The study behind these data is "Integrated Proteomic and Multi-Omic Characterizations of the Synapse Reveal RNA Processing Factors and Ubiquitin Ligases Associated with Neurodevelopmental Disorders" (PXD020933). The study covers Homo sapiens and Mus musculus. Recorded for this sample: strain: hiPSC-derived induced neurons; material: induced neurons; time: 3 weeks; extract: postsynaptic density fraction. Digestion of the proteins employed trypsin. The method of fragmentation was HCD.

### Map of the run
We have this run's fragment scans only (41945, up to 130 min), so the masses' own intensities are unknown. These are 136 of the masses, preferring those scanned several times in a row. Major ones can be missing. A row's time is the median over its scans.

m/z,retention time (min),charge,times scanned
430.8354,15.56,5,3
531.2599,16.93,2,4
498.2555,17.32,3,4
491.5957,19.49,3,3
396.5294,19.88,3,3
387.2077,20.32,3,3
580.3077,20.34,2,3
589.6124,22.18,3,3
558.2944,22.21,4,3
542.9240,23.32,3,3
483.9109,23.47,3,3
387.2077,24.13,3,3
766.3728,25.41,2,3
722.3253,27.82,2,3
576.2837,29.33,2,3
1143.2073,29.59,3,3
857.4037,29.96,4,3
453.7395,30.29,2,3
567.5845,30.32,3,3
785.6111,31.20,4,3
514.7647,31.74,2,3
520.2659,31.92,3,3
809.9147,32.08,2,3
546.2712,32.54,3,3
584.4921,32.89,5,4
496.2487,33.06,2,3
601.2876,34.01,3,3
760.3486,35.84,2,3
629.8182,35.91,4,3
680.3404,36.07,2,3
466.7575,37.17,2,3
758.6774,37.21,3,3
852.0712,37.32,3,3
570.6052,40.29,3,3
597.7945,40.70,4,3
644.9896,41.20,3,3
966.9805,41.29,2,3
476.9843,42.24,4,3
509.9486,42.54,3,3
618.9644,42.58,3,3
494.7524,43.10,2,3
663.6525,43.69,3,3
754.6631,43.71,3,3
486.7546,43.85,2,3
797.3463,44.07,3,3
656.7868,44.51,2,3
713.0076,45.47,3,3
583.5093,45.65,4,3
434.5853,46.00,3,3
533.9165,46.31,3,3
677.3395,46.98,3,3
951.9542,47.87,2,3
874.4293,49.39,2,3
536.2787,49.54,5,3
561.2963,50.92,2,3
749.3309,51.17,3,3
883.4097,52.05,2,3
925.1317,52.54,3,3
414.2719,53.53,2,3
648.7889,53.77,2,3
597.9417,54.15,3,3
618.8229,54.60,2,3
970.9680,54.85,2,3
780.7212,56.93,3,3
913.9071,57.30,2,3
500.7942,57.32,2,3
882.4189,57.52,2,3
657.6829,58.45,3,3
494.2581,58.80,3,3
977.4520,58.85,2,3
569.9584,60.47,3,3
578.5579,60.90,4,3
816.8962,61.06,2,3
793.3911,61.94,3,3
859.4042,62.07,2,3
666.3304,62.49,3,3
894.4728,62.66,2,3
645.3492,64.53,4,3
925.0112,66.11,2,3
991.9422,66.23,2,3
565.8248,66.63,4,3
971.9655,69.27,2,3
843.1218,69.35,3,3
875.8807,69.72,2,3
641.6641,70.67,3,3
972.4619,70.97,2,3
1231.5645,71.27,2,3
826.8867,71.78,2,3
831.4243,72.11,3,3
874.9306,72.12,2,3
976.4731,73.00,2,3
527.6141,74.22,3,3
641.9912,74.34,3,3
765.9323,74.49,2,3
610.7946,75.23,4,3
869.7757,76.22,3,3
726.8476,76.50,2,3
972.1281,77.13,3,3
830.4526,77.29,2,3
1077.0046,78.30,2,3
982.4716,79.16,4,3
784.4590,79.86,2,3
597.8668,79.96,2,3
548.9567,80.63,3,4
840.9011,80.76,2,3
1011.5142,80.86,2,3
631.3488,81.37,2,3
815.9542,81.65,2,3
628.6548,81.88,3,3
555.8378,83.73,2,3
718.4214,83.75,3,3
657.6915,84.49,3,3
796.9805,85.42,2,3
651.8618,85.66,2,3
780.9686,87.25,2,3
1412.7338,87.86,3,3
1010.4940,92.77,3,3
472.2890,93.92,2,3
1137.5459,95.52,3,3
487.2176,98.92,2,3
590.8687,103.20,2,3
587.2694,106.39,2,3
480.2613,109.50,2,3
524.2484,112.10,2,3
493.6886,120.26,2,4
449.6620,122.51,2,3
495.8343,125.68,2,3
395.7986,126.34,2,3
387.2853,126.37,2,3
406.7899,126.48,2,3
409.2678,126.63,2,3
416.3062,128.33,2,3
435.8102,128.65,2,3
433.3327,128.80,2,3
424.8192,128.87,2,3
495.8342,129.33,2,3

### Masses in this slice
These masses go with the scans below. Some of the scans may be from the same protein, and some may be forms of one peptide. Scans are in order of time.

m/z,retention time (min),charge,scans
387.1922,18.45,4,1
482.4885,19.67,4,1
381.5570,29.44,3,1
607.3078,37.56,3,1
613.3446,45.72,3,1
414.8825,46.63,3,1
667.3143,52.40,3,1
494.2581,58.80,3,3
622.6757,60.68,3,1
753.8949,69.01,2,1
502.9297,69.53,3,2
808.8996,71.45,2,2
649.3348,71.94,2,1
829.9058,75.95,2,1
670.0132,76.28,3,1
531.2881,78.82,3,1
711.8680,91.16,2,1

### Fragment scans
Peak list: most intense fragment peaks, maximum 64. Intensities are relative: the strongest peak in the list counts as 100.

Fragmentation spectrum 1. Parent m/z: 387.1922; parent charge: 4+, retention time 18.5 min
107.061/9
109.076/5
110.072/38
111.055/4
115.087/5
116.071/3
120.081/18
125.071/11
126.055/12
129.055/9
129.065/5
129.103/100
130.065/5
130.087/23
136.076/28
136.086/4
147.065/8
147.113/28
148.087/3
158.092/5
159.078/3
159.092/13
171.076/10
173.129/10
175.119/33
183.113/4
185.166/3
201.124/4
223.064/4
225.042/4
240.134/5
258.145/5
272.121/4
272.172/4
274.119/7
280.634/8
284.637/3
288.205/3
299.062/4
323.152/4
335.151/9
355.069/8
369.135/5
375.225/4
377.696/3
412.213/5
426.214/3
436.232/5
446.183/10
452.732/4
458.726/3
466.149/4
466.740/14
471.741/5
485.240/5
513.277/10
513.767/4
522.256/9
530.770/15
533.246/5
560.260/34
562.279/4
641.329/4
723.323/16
Rank 1: C[Carbamidomethyl]AHNIVKYPQC[Carbamidomethyl]R - almost certain
What each peak is:
175.119  y1
335.151  y2
560.260  y4
280.634  y4 2+
723.323  y5
426.214  y6 2+
369.135  b3
412.213  b7 2+
158.092  y1-NH3
446.183  y3-NH3
272.121  y4-NH3 2+
466.149  b4-NH3
485.240  b8-NH3 2+
436.232  int AHNI
110.072  immonium H
136.076  immonium Y

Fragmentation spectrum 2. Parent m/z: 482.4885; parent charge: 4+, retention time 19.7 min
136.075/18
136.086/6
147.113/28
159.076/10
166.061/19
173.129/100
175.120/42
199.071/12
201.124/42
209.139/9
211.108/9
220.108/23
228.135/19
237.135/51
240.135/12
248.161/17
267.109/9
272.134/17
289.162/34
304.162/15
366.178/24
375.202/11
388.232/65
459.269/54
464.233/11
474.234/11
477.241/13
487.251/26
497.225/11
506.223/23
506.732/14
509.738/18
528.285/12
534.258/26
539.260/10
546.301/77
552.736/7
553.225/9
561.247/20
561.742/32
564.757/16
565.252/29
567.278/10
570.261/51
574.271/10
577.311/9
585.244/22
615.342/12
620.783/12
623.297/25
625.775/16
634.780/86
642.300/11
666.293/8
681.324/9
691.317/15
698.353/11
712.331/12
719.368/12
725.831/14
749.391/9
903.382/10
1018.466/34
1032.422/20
Rank 1: VHEQSGERESELSAVNR - almost certain
What each peak is:
175.120  y1
289.162  y2
388.232  y3
459.269  y4
546.301  y5
237.135  b2
366.178  b3
570.261  b10 2+
634.780  b11 2+
691.317  b12 2+
272.134  y2-NH3
528.285  y5-H2O
561.742  b10-NH3 2+
625.775  b11-H2O 2+
725.831  b13-H2O 2+
209.139  a2
159.076  int SA
173.129  int LS-CO
201.124  int LS
267.109  int HE

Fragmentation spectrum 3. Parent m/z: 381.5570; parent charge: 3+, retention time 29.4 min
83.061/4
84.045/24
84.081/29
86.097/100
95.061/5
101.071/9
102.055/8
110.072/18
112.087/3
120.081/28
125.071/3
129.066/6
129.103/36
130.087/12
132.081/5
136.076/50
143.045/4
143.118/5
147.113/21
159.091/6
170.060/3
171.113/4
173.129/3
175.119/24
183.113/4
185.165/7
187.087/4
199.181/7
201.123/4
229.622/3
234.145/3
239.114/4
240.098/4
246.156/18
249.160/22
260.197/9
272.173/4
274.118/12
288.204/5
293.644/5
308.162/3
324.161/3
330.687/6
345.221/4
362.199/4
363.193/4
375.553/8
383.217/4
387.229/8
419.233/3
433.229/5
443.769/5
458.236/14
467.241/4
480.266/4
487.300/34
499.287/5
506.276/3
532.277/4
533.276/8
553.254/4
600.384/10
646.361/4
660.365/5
Rank 1: QQLLDRELK - almost certain
What each peak is:
147.113  y1
260.197  y2
660.365  y5
330.687  y5 2+
387.229  y6 2+
443.769  y7 2+
129.103  y1-H2O
130.087  y1-NH3
499.287  y8-NH3 2+
239.114  b2-H2O
240.098  b2-NH3
433.229  b7-H2O 2+
101.071  a1
375.553  p-H2O 3+
84.045  immonium E-H2O
84.081  immonium K-NH3
86.097  immonium L/I
102.055  immonium E
112.087  immonium R-NH3

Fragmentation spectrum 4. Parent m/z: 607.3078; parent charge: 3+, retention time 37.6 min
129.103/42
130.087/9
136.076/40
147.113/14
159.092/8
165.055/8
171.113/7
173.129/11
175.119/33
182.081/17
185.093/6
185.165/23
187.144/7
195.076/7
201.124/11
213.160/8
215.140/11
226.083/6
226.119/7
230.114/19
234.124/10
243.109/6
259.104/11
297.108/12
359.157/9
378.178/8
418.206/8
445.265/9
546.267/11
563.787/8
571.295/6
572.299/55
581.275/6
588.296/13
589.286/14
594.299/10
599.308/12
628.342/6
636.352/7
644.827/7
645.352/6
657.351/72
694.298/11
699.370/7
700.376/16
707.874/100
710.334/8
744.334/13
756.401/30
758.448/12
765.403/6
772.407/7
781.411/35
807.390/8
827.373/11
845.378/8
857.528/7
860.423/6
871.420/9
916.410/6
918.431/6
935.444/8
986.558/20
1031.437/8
Rank 1: GSNFTVAPSVVNSDNRR - highly likely
What each peak is:
175.119  y1
445.265  y3
572.299  y10 2+
657.351  y12 2+
707.874  y13 2+
781.411  y14 2+
259.104  b3
744.334  y6-NH3
563.787  y10-NH3 2+
599.308  y11-NH3 2+
772.407  y14-H2O 2+

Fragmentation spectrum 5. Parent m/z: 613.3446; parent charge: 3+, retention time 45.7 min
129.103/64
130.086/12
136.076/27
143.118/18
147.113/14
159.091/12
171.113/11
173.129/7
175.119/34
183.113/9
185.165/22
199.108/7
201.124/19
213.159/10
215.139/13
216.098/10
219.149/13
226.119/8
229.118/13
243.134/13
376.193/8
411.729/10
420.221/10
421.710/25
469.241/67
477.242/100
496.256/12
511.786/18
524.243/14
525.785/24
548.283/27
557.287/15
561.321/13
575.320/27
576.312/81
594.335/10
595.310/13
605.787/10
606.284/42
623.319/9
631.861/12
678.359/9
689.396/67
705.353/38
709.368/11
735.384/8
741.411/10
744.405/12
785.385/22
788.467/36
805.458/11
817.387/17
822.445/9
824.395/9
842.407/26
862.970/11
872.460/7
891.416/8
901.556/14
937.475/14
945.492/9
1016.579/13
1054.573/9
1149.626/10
Rank 1: LDKSQIHDIVLVGGSTR - almost certain
What each peak is:
175.119  y1
420.221  y4
477.242  y5
576.312  y6
689.396  y7
788.467  y8
901.556  y9
1016.579  y10
741.411  y14 2+
805.458  y15 2+
862.970  y16 2+
229.118  b2
822.445  b7
411.729  b7 2+
937.475  b8
469.241  b8 2+
525.785  b9 2+
1149.626  b10
575.320  b10 2+
631.861  b11 2+
201.124  a2
185.165  int IV-CO
213.159  int IV
216.098  int SQ

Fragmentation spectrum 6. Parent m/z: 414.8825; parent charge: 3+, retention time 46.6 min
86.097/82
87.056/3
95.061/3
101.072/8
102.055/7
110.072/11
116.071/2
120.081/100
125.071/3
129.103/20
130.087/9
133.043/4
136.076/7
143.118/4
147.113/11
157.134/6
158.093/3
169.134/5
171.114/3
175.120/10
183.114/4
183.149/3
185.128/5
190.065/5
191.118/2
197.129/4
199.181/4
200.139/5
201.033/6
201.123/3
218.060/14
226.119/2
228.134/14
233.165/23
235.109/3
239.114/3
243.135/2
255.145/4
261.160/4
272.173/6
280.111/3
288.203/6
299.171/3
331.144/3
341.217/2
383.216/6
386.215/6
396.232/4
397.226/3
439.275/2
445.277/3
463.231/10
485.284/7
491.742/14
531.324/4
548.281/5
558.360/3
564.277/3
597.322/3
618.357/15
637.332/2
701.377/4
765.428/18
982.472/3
Rank 1: FLGC[Carbamidomethyl]FSDLRK - almost certain
What each peak is:
147.113  y1
531.324  y4
618.357  y5
765.428  y6
383.216  y6 2+
463.231  y7 2+
982.472  y8
491.742  y8 2+
548.281  y9 2+
261.160  b2
129.103  y1-H2O
130.087  y1-NH3
200.139  y3-NH3 2+
233.165  a2
143.118  int LG-CO
171.114  int LG
190.065  int GC[Carbamidomethyl]-CO
218.060  int GC[Carbamidomethyl]
235.109  int FS
331.144  int LGC[Carbamidomethyl]
86.097  immonium L/I
120.081  immonium F
133.043  immonium C(cam)

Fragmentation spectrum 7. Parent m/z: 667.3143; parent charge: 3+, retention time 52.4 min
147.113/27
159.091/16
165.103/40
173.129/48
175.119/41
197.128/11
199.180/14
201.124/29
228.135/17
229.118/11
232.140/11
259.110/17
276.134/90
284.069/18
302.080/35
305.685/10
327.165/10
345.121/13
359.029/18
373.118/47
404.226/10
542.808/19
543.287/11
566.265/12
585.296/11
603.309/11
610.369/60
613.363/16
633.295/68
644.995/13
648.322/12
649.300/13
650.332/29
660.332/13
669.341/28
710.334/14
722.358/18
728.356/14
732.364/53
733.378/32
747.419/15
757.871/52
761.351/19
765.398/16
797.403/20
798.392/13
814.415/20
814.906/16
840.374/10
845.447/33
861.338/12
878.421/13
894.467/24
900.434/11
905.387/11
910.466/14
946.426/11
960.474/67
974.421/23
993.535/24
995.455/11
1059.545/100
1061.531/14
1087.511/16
Rank 1: C[Pyro-carbamidomethyl]SAALADEDHSLHPPLQR - about even
What each peak is:
175.119  y1
610.369  y5
305.685  y5 2+
747.419  y6
542.808  y9 2+
722.358  y12 2+
757.871  y13 2+
814.415  y14 2+
302.080  b3
373.118  b4
284.069  b3-H2O
840.374  b16-H2O 2+
345.121  a4

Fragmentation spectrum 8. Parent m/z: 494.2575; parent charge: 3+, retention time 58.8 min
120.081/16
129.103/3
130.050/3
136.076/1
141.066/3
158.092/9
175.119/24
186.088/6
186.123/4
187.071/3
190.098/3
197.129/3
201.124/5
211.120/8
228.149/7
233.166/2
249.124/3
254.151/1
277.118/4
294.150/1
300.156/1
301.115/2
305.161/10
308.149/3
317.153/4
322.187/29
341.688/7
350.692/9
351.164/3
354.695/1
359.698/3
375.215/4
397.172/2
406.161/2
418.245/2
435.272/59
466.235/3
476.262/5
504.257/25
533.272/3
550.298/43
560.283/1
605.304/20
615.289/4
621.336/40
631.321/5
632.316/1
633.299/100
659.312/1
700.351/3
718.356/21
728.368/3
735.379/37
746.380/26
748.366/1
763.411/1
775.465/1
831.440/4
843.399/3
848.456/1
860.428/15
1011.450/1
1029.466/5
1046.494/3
Rank 1: ARFEELNADLFR - almost certain
What each peak is:
175.119  y1
322.187  y2
435.272  y3
550.298  y4
621.336  y5
735.379  y6
848.456  y7
228.149  b2
375.215  b3
504.257  b4
633.299  b5
317.153  b5 2+
746.380  b6
860.428  b7
466.235  b8 2+
1046.494  b9
158.092  y1-NH3
305.161  y2-NH3
418.245  y3-NH3
533.272  y4-NH3
718.356  y6-NH3
831.440  y7-NH3
211.120  b2-NH3
615.289  b5-H2O
308.149  b5-H2O 2+
728.368  b6-H2O
843.399  b7-NH3
1029.466  b9-NH3
476.262  a4
605.304  a5
186.088  int NA
187.071  int AD
249.124  int FE-CO
277.118  int FE
300.156  int ADL
301.115  int NAD
406.161  int FEE
120.081  immonium F

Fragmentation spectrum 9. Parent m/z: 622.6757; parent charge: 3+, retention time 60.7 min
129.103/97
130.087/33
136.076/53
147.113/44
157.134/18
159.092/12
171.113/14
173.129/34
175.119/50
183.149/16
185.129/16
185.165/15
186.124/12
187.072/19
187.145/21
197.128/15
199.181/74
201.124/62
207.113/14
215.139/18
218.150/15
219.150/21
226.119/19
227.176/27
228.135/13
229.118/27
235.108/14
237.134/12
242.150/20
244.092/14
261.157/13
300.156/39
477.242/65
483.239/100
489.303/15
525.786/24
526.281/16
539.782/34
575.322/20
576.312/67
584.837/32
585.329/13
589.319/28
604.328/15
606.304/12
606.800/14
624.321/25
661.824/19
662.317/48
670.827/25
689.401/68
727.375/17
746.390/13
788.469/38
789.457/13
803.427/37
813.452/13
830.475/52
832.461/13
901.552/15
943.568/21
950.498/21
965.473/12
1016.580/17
Against scan 5, the neutral mass is about 27.99 Da heavier. Recurring here: that scan's b2, y1, y5, y6, y7, y8, y9 and y10. Shifted by that mass, divided by the ion's charge: that scan's b8 to 965.473, b8 2+ to 483.239, b9 2+ to 539.782, b10 2+ to 589.319.
Rank 1: LDKS[Formyl]QIHDIVLVGGSTR - more likely than not / [Formyl]-LDKSQIHDIVLVGGSTR - less likely
Same sequence; the site is what is uncertain.
What each peak is, taking the likeliest candidate:
175.119  y1
477.242  y5
576.312  y6
689.401  y7
788.469  y8
901.552  y9
1016.580  y10
229.118  b2
965.473  b8
483.239  b8 2+
539.782  b9 2+
589.319  b10 2+
201.124  a2

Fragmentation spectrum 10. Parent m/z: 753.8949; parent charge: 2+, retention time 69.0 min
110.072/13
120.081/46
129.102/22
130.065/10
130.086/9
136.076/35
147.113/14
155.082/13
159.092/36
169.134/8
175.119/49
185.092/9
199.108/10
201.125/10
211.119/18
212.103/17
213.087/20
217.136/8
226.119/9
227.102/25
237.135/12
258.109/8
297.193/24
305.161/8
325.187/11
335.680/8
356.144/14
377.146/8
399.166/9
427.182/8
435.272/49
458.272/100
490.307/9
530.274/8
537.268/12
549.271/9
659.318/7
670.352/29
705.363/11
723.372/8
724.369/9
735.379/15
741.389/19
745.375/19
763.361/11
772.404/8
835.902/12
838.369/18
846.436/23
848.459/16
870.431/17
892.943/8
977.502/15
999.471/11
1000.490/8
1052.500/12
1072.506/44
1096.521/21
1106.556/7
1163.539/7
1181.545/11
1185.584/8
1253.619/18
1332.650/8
Against scan 8, this peptide measures about 26.02 Da heavier. Recurring here: scan 8's y1, y3, y6 and y7. Moved by the same mass: scan 8's b4 to 530.274, b5 to 659.318, b6 to 772.404, b9 to 1072.506.
Rank 1: [Delta:H(2)C(2)]-ARFEELNADLFR - more likely than not
What each peak is:
175.119  y1
435.272  y3
735.379  y6
848.459  y7
977.502  y8
1106.556  y9
1253.619  y10
705.363  y11 2+
530.274  b4
659.318  b5
772.404  b6
1072.506  b9
1185.584  b10
1332.650  b11
305.161  y2-NH3
237.135  b2-NH3
745.375  p-NH3 2+
120.081  immonium F

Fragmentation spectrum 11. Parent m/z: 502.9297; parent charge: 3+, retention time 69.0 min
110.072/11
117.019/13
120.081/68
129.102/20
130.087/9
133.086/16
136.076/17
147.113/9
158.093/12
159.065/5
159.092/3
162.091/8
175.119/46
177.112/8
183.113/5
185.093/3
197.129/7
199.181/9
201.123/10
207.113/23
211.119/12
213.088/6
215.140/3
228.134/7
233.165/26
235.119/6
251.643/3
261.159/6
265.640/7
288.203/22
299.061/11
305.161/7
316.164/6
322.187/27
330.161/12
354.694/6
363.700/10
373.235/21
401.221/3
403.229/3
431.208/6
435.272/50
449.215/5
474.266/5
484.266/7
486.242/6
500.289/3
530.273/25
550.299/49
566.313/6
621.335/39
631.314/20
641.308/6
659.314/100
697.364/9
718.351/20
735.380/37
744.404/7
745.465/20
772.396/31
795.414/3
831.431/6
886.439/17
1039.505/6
Against scan 8, the neutral mass is about 26.02 Da heavier. Recurring here: that scan's y1, y2, y3, y4, y5 and y6. Shifted by that mass, divided by the ion's charge: scan 8's b4 to 530.273, b5 to 659.314, b5 2+ to 330.161, b6 to 772.396, b7 to 886.439.
Rank 1: [Delta:H(2)C(2)]-ARFEELNADLFR - more likely than not
What each peak is:
175.119  y1
322.187  y2
435.272  y3
550.299  y4
621.335  y5
735.380  y6
530.273  b4
265.640  b4 2+
659.314  b5
330.161  b5 2+
772.396  b6
886.439  b7
158.093  y1-NH3
305.161  y2-NH3
718.351  y6-NH3
831.431  y7-NH3
641.308  b5-H2O
373.235  a3
744.404  a6
228.134  int LN
233.165  int LF-CO
261.159  int LF
120.081  immonium F

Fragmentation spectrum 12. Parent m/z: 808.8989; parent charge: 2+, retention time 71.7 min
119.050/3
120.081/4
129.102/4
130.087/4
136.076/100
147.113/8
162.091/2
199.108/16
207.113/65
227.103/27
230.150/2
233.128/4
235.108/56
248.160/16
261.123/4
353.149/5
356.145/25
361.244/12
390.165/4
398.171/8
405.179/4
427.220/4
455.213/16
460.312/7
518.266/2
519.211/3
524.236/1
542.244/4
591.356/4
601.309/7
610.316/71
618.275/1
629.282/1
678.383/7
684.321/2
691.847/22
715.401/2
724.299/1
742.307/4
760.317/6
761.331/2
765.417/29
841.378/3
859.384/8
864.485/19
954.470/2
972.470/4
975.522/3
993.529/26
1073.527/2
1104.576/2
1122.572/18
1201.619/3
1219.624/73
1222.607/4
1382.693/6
Rank 1: SFYPEEVSSMVLTK - almost certain
What each peak is:
147.113  y1
248.160  y2
361.244  y3
460.312  y4
591.356  y5
678.383  y6
765.417  y7
864.485  y8
993.529  y9
1122.572  y10
1219.624  y11
610.316  y11 2+
1382.693  y12
691.847  y12 2+
235.108  b2
398.171  b3
129.102  y1-H2O
130.087  y1-NH3
230.150  y2-H2O
975.522  y9-H2O
1201.619  y11-H2O
601.309  y11-H2O 2+
207.113  a2
199.108  int PE-CO
227.103  int PE
233.128  int YP-CO
261.123  int YP
356.145  int PEE
390.165  int YPE
405.179  int VSSM
455.213  int PEEV
519.211  int YPEE
542.244  int PEEVS
629.282  int PEEVSS
120.081  immonium F
136.076  immonium Y

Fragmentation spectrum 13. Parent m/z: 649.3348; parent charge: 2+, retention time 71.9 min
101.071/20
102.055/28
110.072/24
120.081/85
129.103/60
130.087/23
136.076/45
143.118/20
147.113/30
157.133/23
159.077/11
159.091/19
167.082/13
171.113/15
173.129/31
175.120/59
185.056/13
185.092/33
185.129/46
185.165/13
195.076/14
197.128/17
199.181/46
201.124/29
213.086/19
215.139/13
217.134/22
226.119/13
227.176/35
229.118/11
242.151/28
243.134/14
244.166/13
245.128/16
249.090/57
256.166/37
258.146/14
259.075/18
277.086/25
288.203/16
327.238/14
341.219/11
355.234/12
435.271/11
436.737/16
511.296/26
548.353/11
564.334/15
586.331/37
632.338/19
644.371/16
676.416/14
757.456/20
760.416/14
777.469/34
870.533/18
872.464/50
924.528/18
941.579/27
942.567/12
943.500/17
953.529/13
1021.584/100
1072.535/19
Rank 1: M[Oxidation]EPFTQIFLR - almost certain
What each peak is:
175.120  y1
288.203  y2
435.271  y3
548.353  y4
676.416  y5
777.469  y6
924.528  y7
1021.584  y8
511.296  y8 2+
277.086  b2
213.086  b2-CH4SO
259.075  b2-H2O
249.090  a2
101.071  immonium Q
102.055  immonium E
120.081  immonium F
Likely co-fragmented peptide: LAAVALINAAIQK (2+), giving y1 147.113, b2 185.129, b3 256.166, b4 355.234, y6 644.371, y7 757.456, y9 941.579

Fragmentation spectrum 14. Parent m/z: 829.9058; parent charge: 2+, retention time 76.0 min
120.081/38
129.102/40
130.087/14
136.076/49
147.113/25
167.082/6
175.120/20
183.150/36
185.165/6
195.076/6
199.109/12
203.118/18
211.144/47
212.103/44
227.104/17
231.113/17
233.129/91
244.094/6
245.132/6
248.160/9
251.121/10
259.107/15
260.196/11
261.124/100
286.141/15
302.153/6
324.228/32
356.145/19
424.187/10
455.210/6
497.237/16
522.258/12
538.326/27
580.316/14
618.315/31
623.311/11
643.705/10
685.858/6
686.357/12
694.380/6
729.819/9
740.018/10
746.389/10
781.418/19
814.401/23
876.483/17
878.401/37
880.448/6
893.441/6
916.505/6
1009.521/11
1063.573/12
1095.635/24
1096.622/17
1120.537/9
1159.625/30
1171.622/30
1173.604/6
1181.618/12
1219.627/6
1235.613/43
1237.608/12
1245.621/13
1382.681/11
Rank 1: [Delta:H(2)C(2)]-SFYPEEVSSM[Oxidation]VLTK - more likely than not
What each peak is:
147.113  y1
248.160  y2
694.380  y6
781.418  y7
1009.521  y9
1235.613  y11
618.315  y11 2+
261.124  b2
424.187  b3
878.401  b7
129.102  y1-H2O
130.087  y1-NH3
1171.622  y11-CH4SO
233.129  a2
356.145  int PEE
455.210  int PEEV
120.081  immonium F
136.076  immonium Y

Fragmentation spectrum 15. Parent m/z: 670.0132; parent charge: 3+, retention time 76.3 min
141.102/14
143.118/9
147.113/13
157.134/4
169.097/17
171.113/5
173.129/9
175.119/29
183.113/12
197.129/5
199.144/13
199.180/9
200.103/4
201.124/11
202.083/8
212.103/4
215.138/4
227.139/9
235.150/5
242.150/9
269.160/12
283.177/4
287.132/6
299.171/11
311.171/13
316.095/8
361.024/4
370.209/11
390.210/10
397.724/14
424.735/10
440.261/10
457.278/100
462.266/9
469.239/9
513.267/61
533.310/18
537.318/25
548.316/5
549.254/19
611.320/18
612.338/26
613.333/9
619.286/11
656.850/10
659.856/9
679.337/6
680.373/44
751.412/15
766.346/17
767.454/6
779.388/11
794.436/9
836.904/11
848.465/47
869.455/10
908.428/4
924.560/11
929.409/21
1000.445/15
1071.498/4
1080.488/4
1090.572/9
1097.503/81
Rank 1: [Delta:H(2)C(2)]-TVTNAVVTVPAYFNDSQR - more likely than not
What each peak is:
175.119  y1
390.210  y3
619.286  y5
766.346  y6
929.409  y7
1000.445  y8
1097.503  y9
549.254  y9 2+
227.139  b2
513.267  b5
612.338  b6
794.436  b8-H2O
199.144  a2

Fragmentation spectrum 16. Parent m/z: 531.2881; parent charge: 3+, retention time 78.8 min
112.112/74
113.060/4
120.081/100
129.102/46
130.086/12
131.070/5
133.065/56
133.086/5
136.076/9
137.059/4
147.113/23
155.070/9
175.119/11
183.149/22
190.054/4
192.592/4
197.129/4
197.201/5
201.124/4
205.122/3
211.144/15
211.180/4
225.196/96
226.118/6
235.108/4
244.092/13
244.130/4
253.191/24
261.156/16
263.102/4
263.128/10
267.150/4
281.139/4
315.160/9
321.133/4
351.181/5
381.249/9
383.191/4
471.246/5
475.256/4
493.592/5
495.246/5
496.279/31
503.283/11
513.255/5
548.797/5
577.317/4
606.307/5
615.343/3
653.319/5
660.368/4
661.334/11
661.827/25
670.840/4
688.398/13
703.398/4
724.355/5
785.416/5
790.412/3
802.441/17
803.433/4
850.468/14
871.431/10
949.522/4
Rank 1: [Delta:H(2)C(2)]-LLQDFFNGKELNK - highly likely
What each peak is:
147.113  y1
261.156  y2
503.283  y4
688.398  y6
802.441  y7
475.256  y8 2+
548.797  y9 2+
606.307  y10 2+
253.191  b2
381.249  b3
496.279  b4
790.412  b6
129.102  y1-H2O
130.086  y1-NH3
244.130  y2-NH3
785.416  y7-NH3
661.334  y11-H2O 2+
661.827  y11-NH3 2+
112.112  a1
225.196  a2
235.108  int DF-CO
244.092  int QD
263.102  int DF
120.081  immonium F

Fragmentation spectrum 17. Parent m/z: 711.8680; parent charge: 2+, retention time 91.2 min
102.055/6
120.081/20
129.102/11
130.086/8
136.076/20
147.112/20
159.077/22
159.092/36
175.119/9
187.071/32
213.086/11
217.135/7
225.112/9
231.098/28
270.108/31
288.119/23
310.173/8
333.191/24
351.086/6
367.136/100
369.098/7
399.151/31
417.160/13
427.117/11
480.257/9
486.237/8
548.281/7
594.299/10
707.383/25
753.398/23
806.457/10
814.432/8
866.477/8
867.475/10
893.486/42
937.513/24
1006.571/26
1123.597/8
Rank 1: DATEISVLNFWK - almost certain
What each peak is:
147.112  y1
333.191  y2
480.257  y3
594.299  y4
707.383  y5
806.457  y6
893.486  y7
1006.571  y8
187.071  b2
288.119  b3
417.160  b4
129.102  y1-H2O
130.086  y1-NH3
270.108  b3-H2O
399.151  b4-H2O
159.077  a2
213.086  int TE-H2O
231.098  int TE
102.055  immonium E
120.081  immonium F
159.092  immonium W

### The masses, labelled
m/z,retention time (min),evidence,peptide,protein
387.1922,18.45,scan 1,C[Carbamidomethyl]AHNIVKYPQC[Carbamidomethyl]R,WDFY3
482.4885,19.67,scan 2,VHEQSGERESELSAVNR,ARHGAP21
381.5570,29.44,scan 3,QQLLDRELK,PTPN23
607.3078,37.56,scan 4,GSNFTVAPSVVNSDNRR,ARHGAP21
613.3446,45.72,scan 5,LDKSQIHDIVLVGGSTR,HSPA8
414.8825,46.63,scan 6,FLGC[Carbamidomethyl]FSDLRK,WDFY3
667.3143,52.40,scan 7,C[Pyro-carbamidomethyl]SAALADEDHSLHPPLQR (only a guess),"WDFY3, if the peptide is right"
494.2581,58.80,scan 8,ARFEELNADLFR,HSPA8 (or a close relative)
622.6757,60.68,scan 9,LDKS[Formyl]QIHDIVLVGGSTR (site uncertain),HSPA8
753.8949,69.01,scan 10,[Delta:H(2)C(2)]-ARFEELNADLFR (uncertain),"HSPA8 (or a close relative), if the peptide is right"
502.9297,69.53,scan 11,[Delta:H(2)C(2)]-ARFEELNADLFR (uncertain),"HSPA8 (or a close relative), if the peptide is right"
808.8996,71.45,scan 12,SFYPEEVSSMVLTK,HSPA8
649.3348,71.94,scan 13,M[Oxidation]EPFTQIFLR,WDFY3
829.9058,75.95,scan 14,[Delta:H(2)C(2)]-SFYPEEVSSM[Oxidation]VLTK (uncertain),"HSPA8, if the peptide is right"
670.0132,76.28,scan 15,[Delta:H(2)C(2)]-TVTNAVVTVPAYFNDSQR (uncertain),"HSPA8, if the peptide is right"
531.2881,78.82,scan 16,[Delta:H(2)C(2)]-LLQDFFNGKELNK,HSPA8 (or a close relative)
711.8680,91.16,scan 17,DATEISVLNFWK,ARHGAP21

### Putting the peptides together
- Scans 1, 6 and 13: 3 peptides of WD repeat and FYVE domain-containing protein 3 (WDFY3, Q8IZQ1). These scans cover residues 575-586, 721-730 and 2803-2812 of its 3526 residues. Scan 7 may belong here too.
- Scans 2, 4 and 17: 3 peptides of Rho GTPase-activating protein 21 (ARHGAP21, Q5T5U3). These scans cover residues 555-571 and 1809-1837 of its 1958 residues.
- Scans 5, 8, 9, 12 and 16: 4 peptides of Heat shock cognate 71 kDa protein (HSPA8, P11142). These scans cover residues 113-126, 300-311, 326-342 and 349-361 of its 646 residues. 2 of the peptides could also come from a close relative. Scans 10, 11, 14 and 15 may belong here too.